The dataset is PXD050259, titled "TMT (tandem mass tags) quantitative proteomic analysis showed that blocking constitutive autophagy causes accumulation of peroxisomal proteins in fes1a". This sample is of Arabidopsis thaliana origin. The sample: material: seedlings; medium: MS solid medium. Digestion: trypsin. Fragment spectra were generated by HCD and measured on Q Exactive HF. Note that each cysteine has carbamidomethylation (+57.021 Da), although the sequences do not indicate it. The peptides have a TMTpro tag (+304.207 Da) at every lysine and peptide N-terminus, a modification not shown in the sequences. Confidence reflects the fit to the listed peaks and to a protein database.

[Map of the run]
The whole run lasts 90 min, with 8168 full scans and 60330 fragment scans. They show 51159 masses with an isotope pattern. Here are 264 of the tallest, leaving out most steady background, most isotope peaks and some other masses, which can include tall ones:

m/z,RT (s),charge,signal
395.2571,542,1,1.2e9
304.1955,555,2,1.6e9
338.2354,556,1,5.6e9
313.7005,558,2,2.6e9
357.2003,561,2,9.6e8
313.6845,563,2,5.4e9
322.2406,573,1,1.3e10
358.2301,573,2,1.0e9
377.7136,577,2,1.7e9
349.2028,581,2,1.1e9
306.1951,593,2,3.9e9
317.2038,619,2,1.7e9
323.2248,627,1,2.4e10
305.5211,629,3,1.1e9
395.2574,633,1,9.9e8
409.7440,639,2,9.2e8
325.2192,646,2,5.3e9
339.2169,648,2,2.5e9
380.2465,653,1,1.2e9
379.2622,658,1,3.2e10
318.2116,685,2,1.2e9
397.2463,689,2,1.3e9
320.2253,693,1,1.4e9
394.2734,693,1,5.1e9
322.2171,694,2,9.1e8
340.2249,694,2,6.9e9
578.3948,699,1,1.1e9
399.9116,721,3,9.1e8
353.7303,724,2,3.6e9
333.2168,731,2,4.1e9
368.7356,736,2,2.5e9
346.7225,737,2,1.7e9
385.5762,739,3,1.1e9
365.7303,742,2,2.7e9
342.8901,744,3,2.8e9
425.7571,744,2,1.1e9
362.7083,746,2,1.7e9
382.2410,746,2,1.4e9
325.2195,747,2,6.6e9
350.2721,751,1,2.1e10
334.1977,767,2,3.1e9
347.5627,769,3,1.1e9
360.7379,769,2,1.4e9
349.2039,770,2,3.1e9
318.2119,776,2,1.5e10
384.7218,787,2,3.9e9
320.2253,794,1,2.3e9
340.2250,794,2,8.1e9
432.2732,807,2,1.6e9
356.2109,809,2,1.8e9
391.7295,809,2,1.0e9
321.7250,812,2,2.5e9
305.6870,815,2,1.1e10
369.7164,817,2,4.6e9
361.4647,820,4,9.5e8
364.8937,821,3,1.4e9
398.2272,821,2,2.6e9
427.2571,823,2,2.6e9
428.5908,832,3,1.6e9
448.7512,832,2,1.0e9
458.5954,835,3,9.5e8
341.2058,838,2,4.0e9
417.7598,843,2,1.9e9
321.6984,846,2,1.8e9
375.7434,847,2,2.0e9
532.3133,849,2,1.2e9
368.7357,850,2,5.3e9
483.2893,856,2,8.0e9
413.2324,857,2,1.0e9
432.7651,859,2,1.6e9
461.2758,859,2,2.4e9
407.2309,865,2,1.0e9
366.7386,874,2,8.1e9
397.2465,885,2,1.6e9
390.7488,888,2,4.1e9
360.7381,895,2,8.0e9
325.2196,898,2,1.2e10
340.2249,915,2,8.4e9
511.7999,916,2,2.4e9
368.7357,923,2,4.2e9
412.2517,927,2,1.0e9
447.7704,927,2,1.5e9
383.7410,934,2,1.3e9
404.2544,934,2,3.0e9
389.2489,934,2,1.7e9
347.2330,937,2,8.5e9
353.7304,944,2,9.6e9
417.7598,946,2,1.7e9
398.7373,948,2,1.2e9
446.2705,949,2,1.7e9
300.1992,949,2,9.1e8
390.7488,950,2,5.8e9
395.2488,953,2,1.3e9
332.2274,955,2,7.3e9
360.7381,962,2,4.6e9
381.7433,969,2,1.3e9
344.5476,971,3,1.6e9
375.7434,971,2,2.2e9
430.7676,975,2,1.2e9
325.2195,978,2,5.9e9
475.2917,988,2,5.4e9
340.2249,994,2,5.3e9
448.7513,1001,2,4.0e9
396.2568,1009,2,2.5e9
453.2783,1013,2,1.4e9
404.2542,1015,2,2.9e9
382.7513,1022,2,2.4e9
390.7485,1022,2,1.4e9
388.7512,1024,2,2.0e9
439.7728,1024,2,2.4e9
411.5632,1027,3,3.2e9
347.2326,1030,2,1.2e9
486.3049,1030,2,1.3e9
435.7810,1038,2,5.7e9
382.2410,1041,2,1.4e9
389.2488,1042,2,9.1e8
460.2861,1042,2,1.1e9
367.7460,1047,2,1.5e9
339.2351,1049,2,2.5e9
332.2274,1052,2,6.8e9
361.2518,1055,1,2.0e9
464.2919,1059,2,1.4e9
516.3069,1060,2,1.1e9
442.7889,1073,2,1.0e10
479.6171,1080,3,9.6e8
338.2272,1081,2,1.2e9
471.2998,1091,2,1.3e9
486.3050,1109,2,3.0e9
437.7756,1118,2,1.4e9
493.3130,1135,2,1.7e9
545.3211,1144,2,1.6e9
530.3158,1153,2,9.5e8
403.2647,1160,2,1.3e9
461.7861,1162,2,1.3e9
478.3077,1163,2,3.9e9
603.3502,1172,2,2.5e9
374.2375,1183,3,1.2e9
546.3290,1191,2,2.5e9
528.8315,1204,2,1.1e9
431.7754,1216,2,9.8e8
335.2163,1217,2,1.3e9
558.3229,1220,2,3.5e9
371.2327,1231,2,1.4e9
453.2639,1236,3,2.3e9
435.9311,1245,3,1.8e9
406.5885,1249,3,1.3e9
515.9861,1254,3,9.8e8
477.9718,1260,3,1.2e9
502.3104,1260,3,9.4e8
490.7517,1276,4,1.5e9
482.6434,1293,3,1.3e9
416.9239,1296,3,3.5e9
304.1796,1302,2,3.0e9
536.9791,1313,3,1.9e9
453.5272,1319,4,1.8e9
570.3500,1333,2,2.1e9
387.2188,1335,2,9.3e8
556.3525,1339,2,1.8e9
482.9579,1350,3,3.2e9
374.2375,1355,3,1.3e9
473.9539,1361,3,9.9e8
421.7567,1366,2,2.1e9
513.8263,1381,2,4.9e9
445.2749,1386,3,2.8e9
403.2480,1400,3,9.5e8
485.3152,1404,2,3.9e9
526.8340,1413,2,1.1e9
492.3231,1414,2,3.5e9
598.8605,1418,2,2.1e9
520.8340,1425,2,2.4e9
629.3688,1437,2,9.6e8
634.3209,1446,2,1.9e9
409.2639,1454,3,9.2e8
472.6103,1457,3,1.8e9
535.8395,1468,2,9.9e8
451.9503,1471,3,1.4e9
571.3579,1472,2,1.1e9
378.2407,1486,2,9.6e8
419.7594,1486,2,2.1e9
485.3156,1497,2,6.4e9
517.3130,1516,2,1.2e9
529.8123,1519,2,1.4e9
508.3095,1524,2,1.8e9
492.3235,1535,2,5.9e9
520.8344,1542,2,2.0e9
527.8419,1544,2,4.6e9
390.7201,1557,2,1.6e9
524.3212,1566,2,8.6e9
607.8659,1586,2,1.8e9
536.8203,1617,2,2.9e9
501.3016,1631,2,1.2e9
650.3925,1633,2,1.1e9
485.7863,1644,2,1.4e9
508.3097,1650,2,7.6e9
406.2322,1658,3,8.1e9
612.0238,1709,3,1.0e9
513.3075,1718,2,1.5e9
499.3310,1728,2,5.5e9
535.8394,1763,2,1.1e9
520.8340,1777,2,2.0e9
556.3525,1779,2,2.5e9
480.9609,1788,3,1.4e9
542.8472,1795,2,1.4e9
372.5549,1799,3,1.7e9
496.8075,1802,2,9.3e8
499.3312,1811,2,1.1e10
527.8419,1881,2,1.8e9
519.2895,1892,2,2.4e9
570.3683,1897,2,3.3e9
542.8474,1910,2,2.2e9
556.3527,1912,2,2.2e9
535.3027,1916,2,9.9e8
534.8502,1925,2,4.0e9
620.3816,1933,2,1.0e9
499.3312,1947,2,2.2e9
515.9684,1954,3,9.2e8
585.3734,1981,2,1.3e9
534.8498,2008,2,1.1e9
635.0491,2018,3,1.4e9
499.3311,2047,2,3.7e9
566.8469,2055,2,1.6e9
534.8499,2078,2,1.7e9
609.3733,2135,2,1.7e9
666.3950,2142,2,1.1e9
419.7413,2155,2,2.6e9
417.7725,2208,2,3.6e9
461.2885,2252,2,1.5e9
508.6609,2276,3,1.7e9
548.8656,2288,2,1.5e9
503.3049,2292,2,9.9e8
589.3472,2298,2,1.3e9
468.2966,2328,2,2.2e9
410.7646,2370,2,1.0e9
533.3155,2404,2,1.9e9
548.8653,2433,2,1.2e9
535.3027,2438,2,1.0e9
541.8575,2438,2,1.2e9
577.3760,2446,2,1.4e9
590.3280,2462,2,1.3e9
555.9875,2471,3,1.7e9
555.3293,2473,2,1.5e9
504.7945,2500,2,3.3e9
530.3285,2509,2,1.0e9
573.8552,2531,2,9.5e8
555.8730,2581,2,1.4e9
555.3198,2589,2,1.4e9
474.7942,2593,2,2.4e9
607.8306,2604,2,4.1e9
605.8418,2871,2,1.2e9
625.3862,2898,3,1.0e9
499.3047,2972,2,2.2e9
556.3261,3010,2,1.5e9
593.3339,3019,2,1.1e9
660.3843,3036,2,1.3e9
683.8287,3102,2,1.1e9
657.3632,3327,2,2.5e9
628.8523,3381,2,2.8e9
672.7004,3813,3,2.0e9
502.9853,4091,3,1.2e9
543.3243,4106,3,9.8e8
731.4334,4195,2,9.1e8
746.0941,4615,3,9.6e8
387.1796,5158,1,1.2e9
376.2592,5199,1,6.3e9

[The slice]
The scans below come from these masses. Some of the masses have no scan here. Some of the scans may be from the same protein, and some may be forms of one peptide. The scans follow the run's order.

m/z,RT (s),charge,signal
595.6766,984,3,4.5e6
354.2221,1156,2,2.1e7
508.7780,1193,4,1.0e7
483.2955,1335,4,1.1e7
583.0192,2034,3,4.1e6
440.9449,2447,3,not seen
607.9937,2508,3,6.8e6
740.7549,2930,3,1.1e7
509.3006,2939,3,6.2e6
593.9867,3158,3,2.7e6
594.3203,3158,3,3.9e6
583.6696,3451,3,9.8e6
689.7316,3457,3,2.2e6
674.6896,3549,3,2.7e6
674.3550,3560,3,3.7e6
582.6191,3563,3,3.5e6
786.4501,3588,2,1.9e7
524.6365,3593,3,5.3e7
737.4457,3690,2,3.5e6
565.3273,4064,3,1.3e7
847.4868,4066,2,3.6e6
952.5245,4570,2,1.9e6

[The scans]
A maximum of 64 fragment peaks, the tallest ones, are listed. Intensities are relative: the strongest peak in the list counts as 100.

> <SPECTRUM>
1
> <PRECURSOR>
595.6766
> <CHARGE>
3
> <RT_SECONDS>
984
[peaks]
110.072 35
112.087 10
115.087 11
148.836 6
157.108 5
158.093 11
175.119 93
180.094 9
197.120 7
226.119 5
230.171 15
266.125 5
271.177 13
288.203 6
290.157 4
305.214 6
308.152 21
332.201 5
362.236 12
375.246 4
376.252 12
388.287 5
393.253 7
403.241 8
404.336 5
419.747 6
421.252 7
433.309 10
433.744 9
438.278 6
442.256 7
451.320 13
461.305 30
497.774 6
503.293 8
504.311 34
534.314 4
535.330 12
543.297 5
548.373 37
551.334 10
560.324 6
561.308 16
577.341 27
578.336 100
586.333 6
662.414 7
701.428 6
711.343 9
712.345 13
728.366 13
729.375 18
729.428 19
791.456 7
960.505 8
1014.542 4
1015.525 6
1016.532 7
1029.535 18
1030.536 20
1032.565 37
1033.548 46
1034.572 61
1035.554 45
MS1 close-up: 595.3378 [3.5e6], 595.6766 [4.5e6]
Likeliest peptide: none found

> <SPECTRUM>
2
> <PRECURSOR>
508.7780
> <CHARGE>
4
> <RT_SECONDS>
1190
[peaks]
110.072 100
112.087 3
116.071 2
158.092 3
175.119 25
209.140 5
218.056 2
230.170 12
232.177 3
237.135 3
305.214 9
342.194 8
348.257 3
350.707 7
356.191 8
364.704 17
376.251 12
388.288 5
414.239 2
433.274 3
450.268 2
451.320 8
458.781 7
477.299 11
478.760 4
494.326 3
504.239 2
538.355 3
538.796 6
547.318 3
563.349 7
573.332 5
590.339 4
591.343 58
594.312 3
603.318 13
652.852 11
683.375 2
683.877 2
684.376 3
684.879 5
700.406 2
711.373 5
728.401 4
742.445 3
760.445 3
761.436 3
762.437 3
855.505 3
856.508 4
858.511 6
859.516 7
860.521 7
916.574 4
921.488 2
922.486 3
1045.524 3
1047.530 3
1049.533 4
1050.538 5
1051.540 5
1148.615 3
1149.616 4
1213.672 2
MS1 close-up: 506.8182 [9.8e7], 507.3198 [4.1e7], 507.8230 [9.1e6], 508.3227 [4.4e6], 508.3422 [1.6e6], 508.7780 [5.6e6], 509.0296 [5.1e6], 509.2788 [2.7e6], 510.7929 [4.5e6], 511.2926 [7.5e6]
Likeliest peptide: ATNHVECPPKDR
ID confidence: 99%
Fragment annotation: [(175.12, "y1"), (458.78, "y5++"), (538.80, "y6++"), (603.32, "y7++"), (652.85, "y8++"), (376.25, "b1"), (477.30, "b2"), (591.34, "b3"), (728.40, "b4"), (364.70, "b4++"), (414.24, "b5++"), (478.76, "b6++"), (158.09, "y1-NH3"), (450.27, "y5-NH3++"), (594.31, "y7-H2O++"), (573.33, "b3-H2O"), (711.37, "b4-NH3"), (356.19, "b4-NH3++"), (348.26, "a1"), (563.35, "a3"), (700.41, "a4"), (209.14, "internal HV-CO"), (237.14, "internal HV"), (742.45, "internal PPKD"), (110.07, "immonium H"), (112.09, "immonium R-NH3"), (305.21, "intact tag")]

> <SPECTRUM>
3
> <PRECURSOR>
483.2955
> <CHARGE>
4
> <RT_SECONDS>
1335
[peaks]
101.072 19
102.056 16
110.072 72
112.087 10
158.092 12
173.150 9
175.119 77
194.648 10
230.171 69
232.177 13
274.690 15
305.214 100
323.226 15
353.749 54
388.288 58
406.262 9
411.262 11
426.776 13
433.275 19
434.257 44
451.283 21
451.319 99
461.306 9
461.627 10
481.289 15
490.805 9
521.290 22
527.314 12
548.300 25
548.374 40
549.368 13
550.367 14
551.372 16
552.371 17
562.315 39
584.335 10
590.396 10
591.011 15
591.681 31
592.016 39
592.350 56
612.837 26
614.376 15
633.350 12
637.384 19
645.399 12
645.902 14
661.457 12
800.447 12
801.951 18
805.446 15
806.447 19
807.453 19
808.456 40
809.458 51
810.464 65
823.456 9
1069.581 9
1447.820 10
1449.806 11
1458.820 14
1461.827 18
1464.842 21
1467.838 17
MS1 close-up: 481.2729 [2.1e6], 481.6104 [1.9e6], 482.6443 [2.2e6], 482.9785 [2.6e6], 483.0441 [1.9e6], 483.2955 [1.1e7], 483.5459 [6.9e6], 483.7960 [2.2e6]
Likeliest peptide: QDKEDVKR
ID confidence: 99%
Fragment annotation: [(175.12, "y1"), (353.75, "y3++"), (411.26, "y4++"), (461.63, "y6+++"), (433.28, "b1"), (548.30, "b2"), (490.81, "b3++"), (612.84, "b5++"), (158.09, "y1-NH3"), (590.40, "y2-NH3"), (101.07, "immonium Q"), (102.06, "immonium E"), (112.09, "immonium R-NH3"), (305.21, "intact tag")]

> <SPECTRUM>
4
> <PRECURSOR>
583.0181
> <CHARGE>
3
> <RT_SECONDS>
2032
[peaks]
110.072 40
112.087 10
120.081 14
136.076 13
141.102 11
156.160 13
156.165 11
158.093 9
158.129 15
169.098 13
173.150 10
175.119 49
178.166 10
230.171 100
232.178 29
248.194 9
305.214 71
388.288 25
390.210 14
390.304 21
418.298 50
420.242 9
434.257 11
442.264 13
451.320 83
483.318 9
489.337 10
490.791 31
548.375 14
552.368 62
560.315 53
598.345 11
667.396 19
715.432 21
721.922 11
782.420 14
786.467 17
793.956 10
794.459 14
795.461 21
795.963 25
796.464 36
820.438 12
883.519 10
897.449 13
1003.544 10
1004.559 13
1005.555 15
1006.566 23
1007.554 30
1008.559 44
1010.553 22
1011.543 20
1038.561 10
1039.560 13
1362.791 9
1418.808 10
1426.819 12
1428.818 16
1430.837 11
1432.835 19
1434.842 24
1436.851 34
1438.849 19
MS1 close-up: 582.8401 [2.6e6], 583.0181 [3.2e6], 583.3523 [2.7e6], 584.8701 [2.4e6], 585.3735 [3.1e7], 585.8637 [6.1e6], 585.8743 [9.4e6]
Likeliest peptide: LKDDDTK
ID confidence: 99%
Fragment annotation: [(451.32, "y1"), (552.37, "y2"), (667.40, "y3"), (782.42, "y4"), (897.45, "y5"), (418.30, "b1"), (483.32, "b3++"), (598.35, "b5++"), (390.30, "a1"), (305.21, "intact tag")]

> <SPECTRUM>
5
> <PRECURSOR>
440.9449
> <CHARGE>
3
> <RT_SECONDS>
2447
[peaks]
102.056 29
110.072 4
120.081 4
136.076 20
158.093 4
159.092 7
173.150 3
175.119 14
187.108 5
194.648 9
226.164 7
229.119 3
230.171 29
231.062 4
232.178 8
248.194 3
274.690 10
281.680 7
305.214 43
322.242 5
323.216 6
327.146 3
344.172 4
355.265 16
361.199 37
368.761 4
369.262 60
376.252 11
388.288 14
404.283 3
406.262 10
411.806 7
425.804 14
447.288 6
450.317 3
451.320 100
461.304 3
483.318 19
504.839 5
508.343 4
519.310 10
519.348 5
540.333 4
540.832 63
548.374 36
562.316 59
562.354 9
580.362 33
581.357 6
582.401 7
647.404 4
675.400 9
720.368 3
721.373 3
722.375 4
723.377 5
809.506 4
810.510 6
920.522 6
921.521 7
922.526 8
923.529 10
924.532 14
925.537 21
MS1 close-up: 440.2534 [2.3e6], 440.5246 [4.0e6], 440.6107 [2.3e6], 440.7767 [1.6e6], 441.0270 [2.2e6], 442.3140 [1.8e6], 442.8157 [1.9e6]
Likeliest peptide: AADLPPK with an M+1 precursor
ID confidence: 98%
Fragment annotation: [(451.32, "y1"), (226.16, "y1++"), (548.37, "y2"), (274.69, "y2++"), (323.22, "y3++"), (376.25, "b1"), (447.29, "b2"), (562.32, "b3"), (675.40, "b4"), (647.40, "a4"), (305.21, "intact tag")]

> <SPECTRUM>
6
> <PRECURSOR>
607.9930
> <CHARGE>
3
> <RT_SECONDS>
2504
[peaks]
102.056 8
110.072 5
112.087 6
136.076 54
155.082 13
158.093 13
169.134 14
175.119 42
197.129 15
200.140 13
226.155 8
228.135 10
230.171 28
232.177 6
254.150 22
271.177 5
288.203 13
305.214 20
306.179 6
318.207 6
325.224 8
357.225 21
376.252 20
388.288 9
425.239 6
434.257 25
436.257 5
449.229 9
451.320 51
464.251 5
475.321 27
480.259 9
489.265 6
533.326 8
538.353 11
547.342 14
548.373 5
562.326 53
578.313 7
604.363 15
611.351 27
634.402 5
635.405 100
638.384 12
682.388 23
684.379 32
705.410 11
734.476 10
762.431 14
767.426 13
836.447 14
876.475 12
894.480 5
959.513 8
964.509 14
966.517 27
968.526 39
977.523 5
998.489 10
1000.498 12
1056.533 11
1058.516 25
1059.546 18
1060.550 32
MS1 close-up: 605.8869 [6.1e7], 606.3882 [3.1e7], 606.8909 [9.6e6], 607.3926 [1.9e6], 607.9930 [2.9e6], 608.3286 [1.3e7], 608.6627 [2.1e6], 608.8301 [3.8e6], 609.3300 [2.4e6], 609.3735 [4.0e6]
Likeliest peptide: EIGTGNTYACK
ID confidence: 99%
Fragment annotation: [(451.32, "y1"), (611.35, "y2"), (306.18, "y2++"), (682.39, "y3"), (1060.55, "y6"), (434.26, "b1"), (547.34, "b2"), (604.36, "b3"), (705.41, "b4"), (762.43, "b5"), (876.48, "b6"), (977.52, "b7"), (959.51, "b7-H2O"), (102.06, "immonium E"), (136.08, "immonium Y"), (305.21, "intact tag")]

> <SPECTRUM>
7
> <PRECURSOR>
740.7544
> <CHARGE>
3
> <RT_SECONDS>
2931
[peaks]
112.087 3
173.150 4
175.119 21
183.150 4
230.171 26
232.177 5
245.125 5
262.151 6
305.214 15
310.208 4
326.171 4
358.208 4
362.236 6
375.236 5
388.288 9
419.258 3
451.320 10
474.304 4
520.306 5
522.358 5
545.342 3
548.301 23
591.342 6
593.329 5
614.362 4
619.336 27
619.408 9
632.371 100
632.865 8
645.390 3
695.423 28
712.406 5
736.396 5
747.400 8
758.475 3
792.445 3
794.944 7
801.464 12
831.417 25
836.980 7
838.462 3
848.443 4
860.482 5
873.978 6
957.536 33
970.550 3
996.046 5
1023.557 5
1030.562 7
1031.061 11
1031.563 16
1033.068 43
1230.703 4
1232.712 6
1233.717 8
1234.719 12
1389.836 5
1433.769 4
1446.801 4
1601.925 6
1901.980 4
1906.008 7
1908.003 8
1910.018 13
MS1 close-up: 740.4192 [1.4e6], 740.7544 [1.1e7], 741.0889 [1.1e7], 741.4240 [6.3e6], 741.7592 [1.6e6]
Likeliest peptide: GGEAPDKPIDSAVLSR
ID confidence: 99%
Fragment annotation: [(175.12, "y1"), (262.15, "y2"), (375.24, "y3"), (474.30, "y4"), (545.34, "y5"), (632.37, "y6"), (747.40, "y7"), (860.48, "y8"), (957.54, "y9"), (1389.84, "y10"), (695.42, "y10++"), (1601.93, "y12"), (801.46, "y12++"), (836.98, "y13++"), (362.24, "b1"), (419.26, "b2"), (548.30, "b3"), (619.34, "b4"), (831.42, "b6"), (794.94, "b10++"), (838.46, "b11++"), (873.98, "b12++"), (245.13, "y2-NH3"), (358.21, "y3-NH3"), (614.36, "y6-H2O"), (520.31, "a3"), (591.34, "a4"), (326.17, "internal PID"), (645.39, "internal PDK"), (758.48, "internal DKPI"), (970.55, "internal PDKPID"), (112.09, "immonium R-NH3"), (305.21, "intact tag")]

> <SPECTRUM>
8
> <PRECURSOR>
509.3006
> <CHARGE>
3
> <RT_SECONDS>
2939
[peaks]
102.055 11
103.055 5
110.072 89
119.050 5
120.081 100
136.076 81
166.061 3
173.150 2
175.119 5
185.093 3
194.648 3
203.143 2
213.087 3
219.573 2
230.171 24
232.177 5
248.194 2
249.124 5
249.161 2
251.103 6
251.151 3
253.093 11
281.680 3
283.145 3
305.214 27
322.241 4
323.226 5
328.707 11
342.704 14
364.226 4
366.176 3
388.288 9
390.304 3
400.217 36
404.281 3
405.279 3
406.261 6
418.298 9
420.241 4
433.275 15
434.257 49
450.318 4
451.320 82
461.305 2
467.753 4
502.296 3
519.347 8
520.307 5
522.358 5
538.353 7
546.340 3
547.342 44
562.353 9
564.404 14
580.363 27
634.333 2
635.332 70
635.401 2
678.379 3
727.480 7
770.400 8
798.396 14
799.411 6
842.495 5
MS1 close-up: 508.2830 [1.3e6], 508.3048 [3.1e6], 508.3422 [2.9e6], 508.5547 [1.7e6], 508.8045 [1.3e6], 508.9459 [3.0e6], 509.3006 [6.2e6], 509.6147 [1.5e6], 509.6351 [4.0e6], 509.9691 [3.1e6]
Likeliest peptide: EIHDYLK
ID confidence: 99%
Fragment annotation: [(451.32, "y1"), (564.40, "y2"), (842.50, "y4"), (434.26, "b1"), (547.34, "b2"), (342.70, "b3++"), (400.22, "b4++"), (406.26, "a1"), (519.35, "a2"), (251.15, "internal IH"), (253.09, "internal HD"), (366.18, "internal IHD"), (102.06, "immonium E"), (110.07, "immonium H"), (136.08, "immonium Y"), (305.21, "intact tag")]

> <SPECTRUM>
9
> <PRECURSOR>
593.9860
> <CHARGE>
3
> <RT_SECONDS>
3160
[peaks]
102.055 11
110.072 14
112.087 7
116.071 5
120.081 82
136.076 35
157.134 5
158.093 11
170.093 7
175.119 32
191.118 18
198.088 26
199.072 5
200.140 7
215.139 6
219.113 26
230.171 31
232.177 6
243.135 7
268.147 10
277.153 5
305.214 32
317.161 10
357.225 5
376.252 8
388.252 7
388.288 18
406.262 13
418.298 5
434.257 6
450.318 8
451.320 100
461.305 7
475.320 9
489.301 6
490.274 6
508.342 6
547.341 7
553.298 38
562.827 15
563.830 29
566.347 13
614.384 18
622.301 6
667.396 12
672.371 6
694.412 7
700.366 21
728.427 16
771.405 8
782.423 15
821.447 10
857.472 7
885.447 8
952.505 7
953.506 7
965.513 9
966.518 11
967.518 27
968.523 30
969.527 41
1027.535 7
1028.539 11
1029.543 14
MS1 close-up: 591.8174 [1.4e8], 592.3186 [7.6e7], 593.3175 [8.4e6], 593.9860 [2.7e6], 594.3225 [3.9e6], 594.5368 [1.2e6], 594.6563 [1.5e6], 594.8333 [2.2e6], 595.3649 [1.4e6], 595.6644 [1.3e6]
Likeliest peptide: TM[Oxidation]FANIDTDK
ID confidence: 99%
Fragment annotation: [(451.32, "y1"), (566.35, "y2"), (667.40, "y3"), (782.42, "y4"), (406.26, "b1"), (553.30, "b2"), (700.37, "b3"), (771.41, "b4"), (885.45, "b5"), (489.30, "b2-CH4SO"), (821.45, "b5-CH4SO"), (672.37, "a3"), (120.08, "immonium F"), (305.21, "intact tag")]

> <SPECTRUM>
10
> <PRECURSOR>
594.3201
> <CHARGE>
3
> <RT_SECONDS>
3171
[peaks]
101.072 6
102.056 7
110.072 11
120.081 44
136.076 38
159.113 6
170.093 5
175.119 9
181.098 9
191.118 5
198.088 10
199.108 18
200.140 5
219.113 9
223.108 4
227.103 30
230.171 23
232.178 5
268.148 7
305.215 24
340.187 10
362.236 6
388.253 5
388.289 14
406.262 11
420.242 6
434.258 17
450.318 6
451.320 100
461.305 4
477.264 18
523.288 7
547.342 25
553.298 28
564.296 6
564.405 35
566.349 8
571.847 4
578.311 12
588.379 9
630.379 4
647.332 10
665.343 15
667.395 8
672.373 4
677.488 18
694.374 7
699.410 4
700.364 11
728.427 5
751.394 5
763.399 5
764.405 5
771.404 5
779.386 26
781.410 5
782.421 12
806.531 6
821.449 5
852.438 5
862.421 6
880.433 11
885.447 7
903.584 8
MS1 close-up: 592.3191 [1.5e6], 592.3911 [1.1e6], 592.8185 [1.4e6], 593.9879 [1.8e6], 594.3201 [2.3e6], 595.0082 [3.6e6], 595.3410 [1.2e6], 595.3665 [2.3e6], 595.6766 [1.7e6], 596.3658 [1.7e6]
Likeliest peptide: TM[Oxidation]FANIDTDK with an M+1 precursor
ID confidence: 99%
Fragment annotation: [(451.32, "y1"), (566.35, "y2"), (667.40, "y3"), (782.42, "y4"), (406.26, "b1"), (553.30, "b2"), (700.36, "b3"), (771.40, "b4"), (885.45, "b5"), (764.41, "y4-H2O"), (821.45, "b5-CH4SO"), (672.37, "a3"), (120.08, "immonium F"), (305.22, "intact tag")]

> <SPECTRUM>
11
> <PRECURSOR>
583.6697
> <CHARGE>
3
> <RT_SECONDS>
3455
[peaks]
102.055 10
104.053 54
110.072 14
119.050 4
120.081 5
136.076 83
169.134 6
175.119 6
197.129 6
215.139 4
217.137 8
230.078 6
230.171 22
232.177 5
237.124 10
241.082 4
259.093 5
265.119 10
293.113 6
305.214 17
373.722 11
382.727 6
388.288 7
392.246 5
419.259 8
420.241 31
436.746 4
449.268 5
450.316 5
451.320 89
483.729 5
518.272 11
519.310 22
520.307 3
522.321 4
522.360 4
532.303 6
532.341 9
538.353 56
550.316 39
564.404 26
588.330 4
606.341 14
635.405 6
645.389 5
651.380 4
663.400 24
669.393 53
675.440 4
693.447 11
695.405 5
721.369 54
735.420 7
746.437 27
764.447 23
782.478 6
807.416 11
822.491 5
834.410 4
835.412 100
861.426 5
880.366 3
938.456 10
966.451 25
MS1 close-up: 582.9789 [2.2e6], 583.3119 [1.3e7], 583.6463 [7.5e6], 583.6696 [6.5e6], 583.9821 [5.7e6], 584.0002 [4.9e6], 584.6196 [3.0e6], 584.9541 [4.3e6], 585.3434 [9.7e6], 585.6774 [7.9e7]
Likeliest peptide: SGTITYEELK
ID confidence: 99%
Fragment annotation: [(451.32, "y1"), (564.40, "y2"), (693.45, "y3"), (822.49, "y4"), (392.25, "b1"), (449.27, "b2"), (550.32, "b3"), (663.40, "b4"), (764.45, "b5"), (675.44, "y3-H2O"), (532.30, "b3-H2O"), (645.39, "b4-H2O"), (746.44, "b5-H2O"), (522.32, "a3"), (635.41, "a4"), (102.06, "immonium E"), (136.08, "immonium Y"), (305.21, "intact tag")]

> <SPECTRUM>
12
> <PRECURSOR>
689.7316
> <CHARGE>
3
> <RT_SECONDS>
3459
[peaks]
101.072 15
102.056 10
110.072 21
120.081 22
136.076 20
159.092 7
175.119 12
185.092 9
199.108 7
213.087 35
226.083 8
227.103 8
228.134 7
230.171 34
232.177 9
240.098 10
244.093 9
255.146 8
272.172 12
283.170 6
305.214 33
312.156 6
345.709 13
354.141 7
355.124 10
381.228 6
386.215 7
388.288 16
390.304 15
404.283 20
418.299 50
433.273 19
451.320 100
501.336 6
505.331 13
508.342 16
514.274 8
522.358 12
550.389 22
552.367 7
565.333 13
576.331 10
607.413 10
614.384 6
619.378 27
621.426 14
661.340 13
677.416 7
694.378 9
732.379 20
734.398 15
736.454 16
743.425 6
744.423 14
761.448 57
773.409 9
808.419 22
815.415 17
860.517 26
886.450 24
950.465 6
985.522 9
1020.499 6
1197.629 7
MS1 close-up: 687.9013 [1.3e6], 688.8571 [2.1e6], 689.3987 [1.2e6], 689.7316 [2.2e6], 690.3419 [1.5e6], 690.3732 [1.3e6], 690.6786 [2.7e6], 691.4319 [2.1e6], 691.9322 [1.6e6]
Likeliest peptide: VTNAAVQQDVDAVK with an M+1 precursor
ID confidence: 99%
Fragment annotation: [(451.32, "y1"), (550.39, "y2"), (621.43, "y3"), (736.45, "y4"), (404.28, "b1"), (505.33, "b2"), (619.38, "b3"), (761.45, "b5"), (860.52, "b6"), (744.42, "b5-NH3"), (101.07, "immonium Q"), (305.21, "intact tag")]

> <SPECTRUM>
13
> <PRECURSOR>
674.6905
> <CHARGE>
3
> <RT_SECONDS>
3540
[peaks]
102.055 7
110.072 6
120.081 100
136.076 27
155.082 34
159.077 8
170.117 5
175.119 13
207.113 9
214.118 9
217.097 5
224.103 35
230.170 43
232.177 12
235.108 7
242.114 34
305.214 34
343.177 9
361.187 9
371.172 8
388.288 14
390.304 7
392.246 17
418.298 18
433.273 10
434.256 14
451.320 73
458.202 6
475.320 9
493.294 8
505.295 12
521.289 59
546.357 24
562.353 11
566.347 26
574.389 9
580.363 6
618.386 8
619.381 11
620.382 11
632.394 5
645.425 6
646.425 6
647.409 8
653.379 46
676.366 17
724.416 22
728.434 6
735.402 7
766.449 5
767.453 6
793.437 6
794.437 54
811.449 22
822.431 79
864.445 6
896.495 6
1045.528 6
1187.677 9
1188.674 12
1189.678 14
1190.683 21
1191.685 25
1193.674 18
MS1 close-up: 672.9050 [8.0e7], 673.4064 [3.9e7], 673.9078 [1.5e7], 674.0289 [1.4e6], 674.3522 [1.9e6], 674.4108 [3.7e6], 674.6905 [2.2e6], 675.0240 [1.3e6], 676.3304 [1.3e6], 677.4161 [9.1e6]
Likeliest peptide: SEPGFPGSFSASDK with an M+1 precursor
ID confidence: 99%
Fragment annotation: [(451.32, "y1"), (566.35, "y2"), (653.38, "y3"), (724.42, "y4"), (811.45, "y5"), (392.25, "b1"), (521.29, "b2"), (822.43, "b5"), (793.44, "y5-H2O"), (493.29, "a2"), (794.44, "a5"), (155.08, "internal PG"), (159.08, "internal SA"), (207.11, "internal SF-CO"), (217.10, "internal SF-H2O"), (224.10, "internal PGS-H2O"), (235.11, "internal SF"), (242.11, "internal PGS"), (102.06, "immonium E"), (120.08, "immonium F"), (305.21, "intact tag")]

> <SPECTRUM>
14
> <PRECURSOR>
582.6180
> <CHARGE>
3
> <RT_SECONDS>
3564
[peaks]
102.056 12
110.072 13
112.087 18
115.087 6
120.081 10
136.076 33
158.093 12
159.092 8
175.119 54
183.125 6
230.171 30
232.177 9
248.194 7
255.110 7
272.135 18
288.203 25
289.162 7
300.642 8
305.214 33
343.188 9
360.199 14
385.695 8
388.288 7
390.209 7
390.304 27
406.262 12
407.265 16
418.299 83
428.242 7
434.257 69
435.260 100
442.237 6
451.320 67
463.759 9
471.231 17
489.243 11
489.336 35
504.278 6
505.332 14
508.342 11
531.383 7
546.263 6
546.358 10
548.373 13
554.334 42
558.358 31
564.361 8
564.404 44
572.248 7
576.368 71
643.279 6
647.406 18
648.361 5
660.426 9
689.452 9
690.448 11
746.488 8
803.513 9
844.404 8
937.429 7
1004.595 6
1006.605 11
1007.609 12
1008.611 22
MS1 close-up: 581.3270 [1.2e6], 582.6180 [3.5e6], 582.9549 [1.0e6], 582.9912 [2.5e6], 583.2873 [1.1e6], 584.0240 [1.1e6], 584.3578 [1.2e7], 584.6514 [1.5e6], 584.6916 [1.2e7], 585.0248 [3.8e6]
Likeliest peptide: no reliable match

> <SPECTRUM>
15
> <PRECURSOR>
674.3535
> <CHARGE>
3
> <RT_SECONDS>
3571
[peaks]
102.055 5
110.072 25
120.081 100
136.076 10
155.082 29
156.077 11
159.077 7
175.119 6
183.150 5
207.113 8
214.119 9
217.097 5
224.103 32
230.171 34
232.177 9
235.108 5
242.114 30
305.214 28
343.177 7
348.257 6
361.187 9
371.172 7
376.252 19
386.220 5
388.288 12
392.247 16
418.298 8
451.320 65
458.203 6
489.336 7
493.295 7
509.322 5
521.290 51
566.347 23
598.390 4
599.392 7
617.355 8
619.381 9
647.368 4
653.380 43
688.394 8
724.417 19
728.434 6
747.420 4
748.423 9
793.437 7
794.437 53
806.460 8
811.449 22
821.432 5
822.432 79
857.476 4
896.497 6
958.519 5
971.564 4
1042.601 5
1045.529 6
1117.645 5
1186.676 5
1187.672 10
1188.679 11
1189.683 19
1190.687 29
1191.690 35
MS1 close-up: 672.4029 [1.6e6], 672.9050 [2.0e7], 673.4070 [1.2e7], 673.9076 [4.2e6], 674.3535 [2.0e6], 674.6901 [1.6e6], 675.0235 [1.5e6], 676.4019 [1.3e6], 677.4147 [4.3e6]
Likeliest peptide: SEPGFPGSFSASDK
ID confidence: 99%
Fragment annotation: [(451.32, "y1"), (566.35, "y2"), (653.38, "y3"), (724.42, "y4"), (811.45, "y5"), (958.52, "y6"), (392.25, "b1"), (521.29, "b2"), (822.43, "b5"), (793.44, "y5-H2O"), (493.30, "a2"), (794.44, "a5"), (155.08, "internal PG"), (159.08, "internal SA"), (207.11, "internal SF-CO"), (217.10, "internal SF-H2O"), (224.10, "internal PGS-H2O"), (235.11, "internal SF"), (242.11, "internal PGS"), (102.06, "immonium E"), (120.08, "immonium F"), (305.21, "intact tag")]

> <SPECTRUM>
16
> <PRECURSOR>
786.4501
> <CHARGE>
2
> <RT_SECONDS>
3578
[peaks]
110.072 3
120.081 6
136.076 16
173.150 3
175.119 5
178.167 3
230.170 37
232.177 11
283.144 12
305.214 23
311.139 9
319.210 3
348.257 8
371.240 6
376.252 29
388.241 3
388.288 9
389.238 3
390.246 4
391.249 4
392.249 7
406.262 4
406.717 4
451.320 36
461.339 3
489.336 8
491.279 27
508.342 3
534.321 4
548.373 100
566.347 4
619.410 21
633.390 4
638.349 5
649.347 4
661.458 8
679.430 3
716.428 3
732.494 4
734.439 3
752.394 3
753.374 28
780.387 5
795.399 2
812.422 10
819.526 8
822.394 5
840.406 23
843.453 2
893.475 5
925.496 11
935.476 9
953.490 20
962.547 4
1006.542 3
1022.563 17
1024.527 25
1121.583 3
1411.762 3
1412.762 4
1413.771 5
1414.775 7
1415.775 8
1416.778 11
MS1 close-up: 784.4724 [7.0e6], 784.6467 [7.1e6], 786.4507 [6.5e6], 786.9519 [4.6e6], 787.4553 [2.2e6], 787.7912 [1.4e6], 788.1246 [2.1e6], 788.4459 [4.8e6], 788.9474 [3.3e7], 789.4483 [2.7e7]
Likeliest peptide: ADFDSLAPK
ID confidence: 99%
Fragment annotation: [(451.32, "y1"), (548.37, "y2"), (619.41, "y3"), (732.49, "y4"), (819.53, "y5"), (376.25, "b1"), (491.28, "b2"), (638.35, "b3"), (753.37, "b4"), (840.41, "b5"), (953.49, "b6"), (1024.53, "b7"), (1121.58, "b8"), (822.39, "b5-H2O"), (935.48, "b6-H2O"), (348.26, "a1"), (925.50, "a6"), (120.08, "immonium F"), (305.21, "intact tag")]

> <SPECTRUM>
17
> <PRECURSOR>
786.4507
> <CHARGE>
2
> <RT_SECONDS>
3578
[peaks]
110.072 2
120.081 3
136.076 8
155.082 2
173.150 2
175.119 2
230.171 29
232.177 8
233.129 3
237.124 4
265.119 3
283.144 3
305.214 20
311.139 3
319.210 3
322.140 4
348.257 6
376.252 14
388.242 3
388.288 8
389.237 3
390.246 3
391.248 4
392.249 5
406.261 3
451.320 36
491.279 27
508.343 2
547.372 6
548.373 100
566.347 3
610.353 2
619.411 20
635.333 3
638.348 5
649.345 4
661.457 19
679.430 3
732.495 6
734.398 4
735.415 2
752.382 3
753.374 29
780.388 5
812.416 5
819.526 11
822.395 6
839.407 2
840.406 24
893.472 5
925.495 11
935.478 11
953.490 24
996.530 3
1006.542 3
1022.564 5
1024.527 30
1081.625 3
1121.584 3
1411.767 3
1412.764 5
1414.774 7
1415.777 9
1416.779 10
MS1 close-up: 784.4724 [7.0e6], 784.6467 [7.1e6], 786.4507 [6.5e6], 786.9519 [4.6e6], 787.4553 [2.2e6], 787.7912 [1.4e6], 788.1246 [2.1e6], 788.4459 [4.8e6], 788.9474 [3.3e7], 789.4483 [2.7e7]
The same precursor as scan 16 and at about the same time. Recurring here: scan 16's b6, b7, b8, y1, y2, y3, y4 and y5.
Likeliest peptide: ADFDSLAPK
ID confidence: 99%
Fragment annotation: [(451.32, "y1"), (548.37, "y2"), (619.41, "y3"), (732.50, "y4"), (819.53, "y5"), (1081.63, "y7"), (376.25, "b1"), (491.28, "b2"), (638.35, "b3"), (753.37, "b4"), (840.41, "b5"), (953.49, "b6"), (1024.53, "b7"), (1121.58, "b8"), (822.40, "b5-H2O"), (935.48, "b6-H2O"), (348.26, "a1"), (610.35, "a3"), (812.42, "a5"), (925.50, "a6"), (996.53, "a7"), (120.08, "immonium F"), (305.21, "intact tag")]

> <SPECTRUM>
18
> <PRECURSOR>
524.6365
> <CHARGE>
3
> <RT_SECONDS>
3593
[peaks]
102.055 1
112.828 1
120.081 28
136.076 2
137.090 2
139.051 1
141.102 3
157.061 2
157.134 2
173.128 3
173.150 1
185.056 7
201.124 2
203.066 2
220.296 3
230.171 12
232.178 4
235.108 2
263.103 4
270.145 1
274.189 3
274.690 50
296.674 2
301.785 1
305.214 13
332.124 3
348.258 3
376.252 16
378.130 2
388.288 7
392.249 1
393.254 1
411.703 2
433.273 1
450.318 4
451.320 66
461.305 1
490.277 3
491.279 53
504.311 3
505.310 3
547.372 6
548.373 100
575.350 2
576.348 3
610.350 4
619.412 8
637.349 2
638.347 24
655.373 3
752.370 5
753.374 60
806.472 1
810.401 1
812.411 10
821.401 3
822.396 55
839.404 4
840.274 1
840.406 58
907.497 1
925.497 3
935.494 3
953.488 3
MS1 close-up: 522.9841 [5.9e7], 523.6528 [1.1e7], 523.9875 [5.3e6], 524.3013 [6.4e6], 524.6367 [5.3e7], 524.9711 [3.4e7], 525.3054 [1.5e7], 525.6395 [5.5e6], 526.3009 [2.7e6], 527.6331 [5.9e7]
The same neutral mass as scan 17, in a different charge state and at about the same time. Recurring here: scan 17's b2, b3, b4, b5, b6, y1, y2 and y3.
Likeliest peptide: ADFDSLAPK
ID confidence: 99%
Fragment annotation: [(451.32, "y1"), (548.37, "y2"), (274.69, "y2++"), (619.41, "y3"), (376.25, "b1"), (491.28, "b2"), (638.35, "b3"), (753.37, "b4"), (840.41, "b5"), (953.49, "b6"), (822.40, "b5-H2O"), (348.26, "a1"), (610.35, "a3"), (812.41, "a5"), (925.50, "a6"), (173.13, "internal SL-CO"), (185.06, "internal DS-H2O"), (201.12, "internal SL"), (203.07, "internal DS"), (235.11, "internal DF-CO"), (263.10, "internal DF"), (378.13, "internal DFD"), (120.08, "immonium F"), (305.21, "intact tag")]

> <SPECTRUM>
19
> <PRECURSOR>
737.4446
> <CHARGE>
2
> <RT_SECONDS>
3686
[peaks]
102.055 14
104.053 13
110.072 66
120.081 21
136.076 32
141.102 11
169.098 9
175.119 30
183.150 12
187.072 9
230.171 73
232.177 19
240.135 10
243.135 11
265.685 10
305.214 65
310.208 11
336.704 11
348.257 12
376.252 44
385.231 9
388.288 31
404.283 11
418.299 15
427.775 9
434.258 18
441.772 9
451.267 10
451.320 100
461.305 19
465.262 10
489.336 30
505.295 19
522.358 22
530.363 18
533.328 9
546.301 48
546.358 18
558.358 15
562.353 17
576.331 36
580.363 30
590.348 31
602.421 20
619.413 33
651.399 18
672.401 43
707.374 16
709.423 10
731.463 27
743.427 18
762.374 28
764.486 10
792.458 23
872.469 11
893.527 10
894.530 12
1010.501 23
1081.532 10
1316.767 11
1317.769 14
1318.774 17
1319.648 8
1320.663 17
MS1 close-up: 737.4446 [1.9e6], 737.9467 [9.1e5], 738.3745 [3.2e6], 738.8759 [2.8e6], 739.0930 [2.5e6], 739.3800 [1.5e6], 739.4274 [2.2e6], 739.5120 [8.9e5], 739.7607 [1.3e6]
Likeliest peptide: ALLEYEK
ID confidence: 50%
Also possible: ALIEYEK (prob. 50%)
The I/L forms fit the peaks equally well.
Fragment annotation for the leading candidate: [(451.32, "y1"), (580.36, "y2"), (743.43, "y3"), (872.47, "y4"), (376.25, "b1"), (489.34, "b2"), (602.42, "b3"), (731.46, "b4"), (894.53, "b5"), (562.35, "y2-H2O"), (348.26, "a1"), (102.06, "immonium E"), (136.08, "immonium Y"), (305.21, "intact tag")]

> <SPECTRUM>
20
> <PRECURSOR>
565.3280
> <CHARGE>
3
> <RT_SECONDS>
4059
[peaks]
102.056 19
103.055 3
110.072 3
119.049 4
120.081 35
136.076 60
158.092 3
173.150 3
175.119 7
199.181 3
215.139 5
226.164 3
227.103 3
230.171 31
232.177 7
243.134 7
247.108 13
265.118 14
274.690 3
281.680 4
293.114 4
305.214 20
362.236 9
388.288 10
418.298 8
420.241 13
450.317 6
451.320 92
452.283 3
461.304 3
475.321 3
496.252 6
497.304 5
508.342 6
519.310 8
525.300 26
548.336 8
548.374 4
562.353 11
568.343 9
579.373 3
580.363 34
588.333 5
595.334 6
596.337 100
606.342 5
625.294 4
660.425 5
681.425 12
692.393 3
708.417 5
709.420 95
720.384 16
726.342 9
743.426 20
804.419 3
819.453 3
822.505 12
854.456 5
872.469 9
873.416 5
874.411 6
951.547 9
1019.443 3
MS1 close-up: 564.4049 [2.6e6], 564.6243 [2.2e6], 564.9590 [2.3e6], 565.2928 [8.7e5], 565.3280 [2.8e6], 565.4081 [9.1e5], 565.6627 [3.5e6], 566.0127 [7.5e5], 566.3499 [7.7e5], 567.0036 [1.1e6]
Likeliest peptide: GYALIEYEK
ID confidence: 99%
Fragment annotation: [(451.32, "y1"), (226.16, "y1++"), (580.36, "y2"), (743.43, "y3"), (872.47, "y4"), (362.24, "b1"), (525.30, "b2"), (596.34, "b3"), (709.42, "b4"), (822.51, "b5"), (951.55, "b6"), (562.35, "y2-H2O"), (281.68, "y2-H2O++"), (854.46, "y4-H2O"), (497.30, "a2"), (568.34, "a3"), (681.43, "a4"), (215.14, "internal IE-CO"), (243.13, "internal IE"), (265.12, "internal EY-CO"), (293.11, "internal EY"), (102.06, "immonium E"), (136.08, "immonium Y"), (305.21, "intact tag")]
Likely co-fragmented peptide: DVSNVFTESSFR, charge 3, m/z 564.63; its peaks: y1 175.12, y4 496.25, b2 519.31, b3 606.34, y5 625.29, b4 720.38, y6 726.34, b5 819.45, y7 873.42

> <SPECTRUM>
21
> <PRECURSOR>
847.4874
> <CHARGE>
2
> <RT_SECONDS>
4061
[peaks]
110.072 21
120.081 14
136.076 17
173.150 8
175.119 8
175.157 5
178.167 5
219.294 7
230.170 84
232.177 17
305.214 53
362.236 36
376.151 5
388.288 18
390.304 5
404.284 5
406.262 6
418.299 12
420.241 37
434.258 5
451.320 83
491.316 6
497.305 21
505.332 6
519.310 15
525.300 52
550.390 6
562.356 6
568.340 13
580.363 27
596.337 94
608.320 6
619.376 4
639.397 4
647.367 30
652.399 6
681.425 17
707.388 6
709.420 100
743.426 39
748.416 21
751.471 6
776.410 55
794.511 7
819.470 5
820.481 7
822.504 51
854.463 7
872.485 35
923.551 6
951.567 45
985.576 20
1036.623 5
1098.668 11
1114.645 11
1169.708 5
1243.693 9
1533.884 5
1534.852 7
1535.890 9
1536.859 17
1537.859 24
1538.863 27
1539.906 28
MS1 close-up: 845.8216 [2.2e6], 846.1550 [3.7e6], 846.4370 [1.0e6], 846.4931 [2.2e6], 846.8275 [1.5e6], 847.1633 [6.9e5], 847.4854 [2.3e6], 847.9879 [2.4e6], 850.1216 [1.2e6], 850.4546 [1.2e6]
The same neutral mass as scan 20, in a different charge state and at about the same time. Recurring here: scan 20's b1, b2, b3, b4, b5, y1, y2 and y3.
Likeliest peptide: GYALIEYEK
ID confidence: 99%
Fragment annotation: [(451.32, "y1"), (580.36, "y2"), (743.43, "y3"), (362.24, "b1"), (525.30, "b2"), (596.34, "b3"), (709.42, "b4"), (822.50, "b5"), (562.36, "y2-H2O"), (854.46, "y4-H2O"), (497.31, "a2"), (568.34, "a3"), (681.43, "a4"), (794.51, "a5"), (136.08, "immonium Y"), (305.21, "intact tag")]

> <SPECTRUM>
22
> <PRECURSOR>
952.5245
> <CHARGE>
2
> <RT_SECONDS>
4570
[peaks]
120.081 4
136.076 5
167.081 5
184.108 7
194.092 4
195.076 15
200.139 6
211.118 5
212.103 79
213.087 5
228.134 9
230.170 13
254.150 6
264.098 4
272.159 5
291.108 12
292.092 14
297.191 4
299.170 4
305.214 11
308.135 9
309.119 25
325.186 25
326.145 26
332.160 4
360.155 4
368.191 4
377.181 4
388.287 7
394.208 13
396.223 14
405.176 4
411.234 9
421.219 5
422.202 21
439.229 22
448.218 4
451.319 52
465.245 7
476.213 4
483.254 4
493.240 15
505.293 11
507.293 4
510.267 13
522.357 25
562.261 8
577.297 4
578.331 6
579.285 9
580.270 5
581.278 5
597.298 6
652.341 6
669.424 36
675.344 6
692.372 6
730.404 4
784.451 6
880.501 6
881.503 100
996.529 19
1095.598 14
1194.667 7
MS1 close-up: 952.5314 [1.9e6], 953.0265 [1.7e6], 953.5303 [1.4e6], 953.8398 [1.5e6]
Likeliest peptide: unidentified

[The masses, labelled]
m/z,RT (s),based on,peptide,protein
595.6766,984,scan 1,unlabelled,-
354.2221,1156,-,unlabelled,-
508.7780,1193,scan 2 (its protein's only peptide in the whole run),ATNHVECPPKDR,At1g14910 (or a close relative) (rests on one peptide)
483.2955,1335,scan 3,QDKEDVKR,CPK21
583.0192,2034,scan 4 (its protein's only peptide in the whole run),LKDDDTK,PRXIIA (or a close relative) (rests on one peptide)
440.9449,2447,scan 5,AADLPPK with an M+1 precursor,VPS29
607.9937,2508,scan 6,EIGTGNTYACK,CPK21
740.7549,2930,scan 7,GGEAPDKPIDSAVLSR,CPK21 (or a close relative)
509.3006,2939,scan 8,EIHDYLK,VPS29
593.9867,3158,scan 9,TM[Oxidation]FANIDTDK,CPK21
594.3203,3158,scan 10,TM[Oxidation]FANIDTDK with an M+1 precursor,CPK21
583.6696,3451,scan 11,SGTITYEELK,CPK21 (or a close relative)
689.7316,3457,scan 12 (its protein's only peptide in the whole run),VTNAAVQQDVDAVK with an M+1 precursor,MS3 (rests on one peptide)
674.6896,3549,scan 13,SEPGFPGSFSASDK with an M+1 precursor,hypothetical protein (A0A7G2F438)
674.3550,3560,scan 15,SEPGFPGSFSASDK,hypothetical protein (A0A7G2F438)
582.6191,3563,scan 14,unlabelled,-
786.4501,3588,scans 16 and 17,ADFDSLAPK,hypothetical protein (A0A7G2F438)
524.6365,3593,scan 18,ADFDSLAPK,hypothetical protein (A0A7G2F438)
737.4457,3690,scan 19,ALLEYEK (I or L uncertain),Y14 (or a close relative)
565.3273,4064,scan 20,GYALIEYEK,Y14
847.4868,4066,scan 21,GYALIEYEK,Y14
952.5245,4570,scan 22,unlabelled,-

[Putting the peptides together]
- Scans 3, 6, 7, 9, 10 and 11: 5 peptides of Calcium-dependent protein kinase 21 (CPK21, Q9ZSA2). These scans cover residues 99-109, 120-127, 340-355 and 387-406 of its 531 residues. 2 of the peptides could also come from a close relative.
- Scans 5 and 8: 2 peptides of Vacuolar protein sorting-associated protein 29 (VPS29, Q9STT2). These scans cover residues 16-22 and 45-51 of its 190 residues.
- Scans 13, 15, 16, 17 and 18: 2 peptides of hypothetical protein (At4g37300, A0A7G2F438). These scans cover residues 27-35 and 43-56 of its 173 residues.
- Scans 19, 20 and 21: 2 peptides of RNA-binding protein Y14 (Y14, F4I9J7). These scans cover residues 137-145 of its 202 residues. 1 of the peptides could also come from a close relative.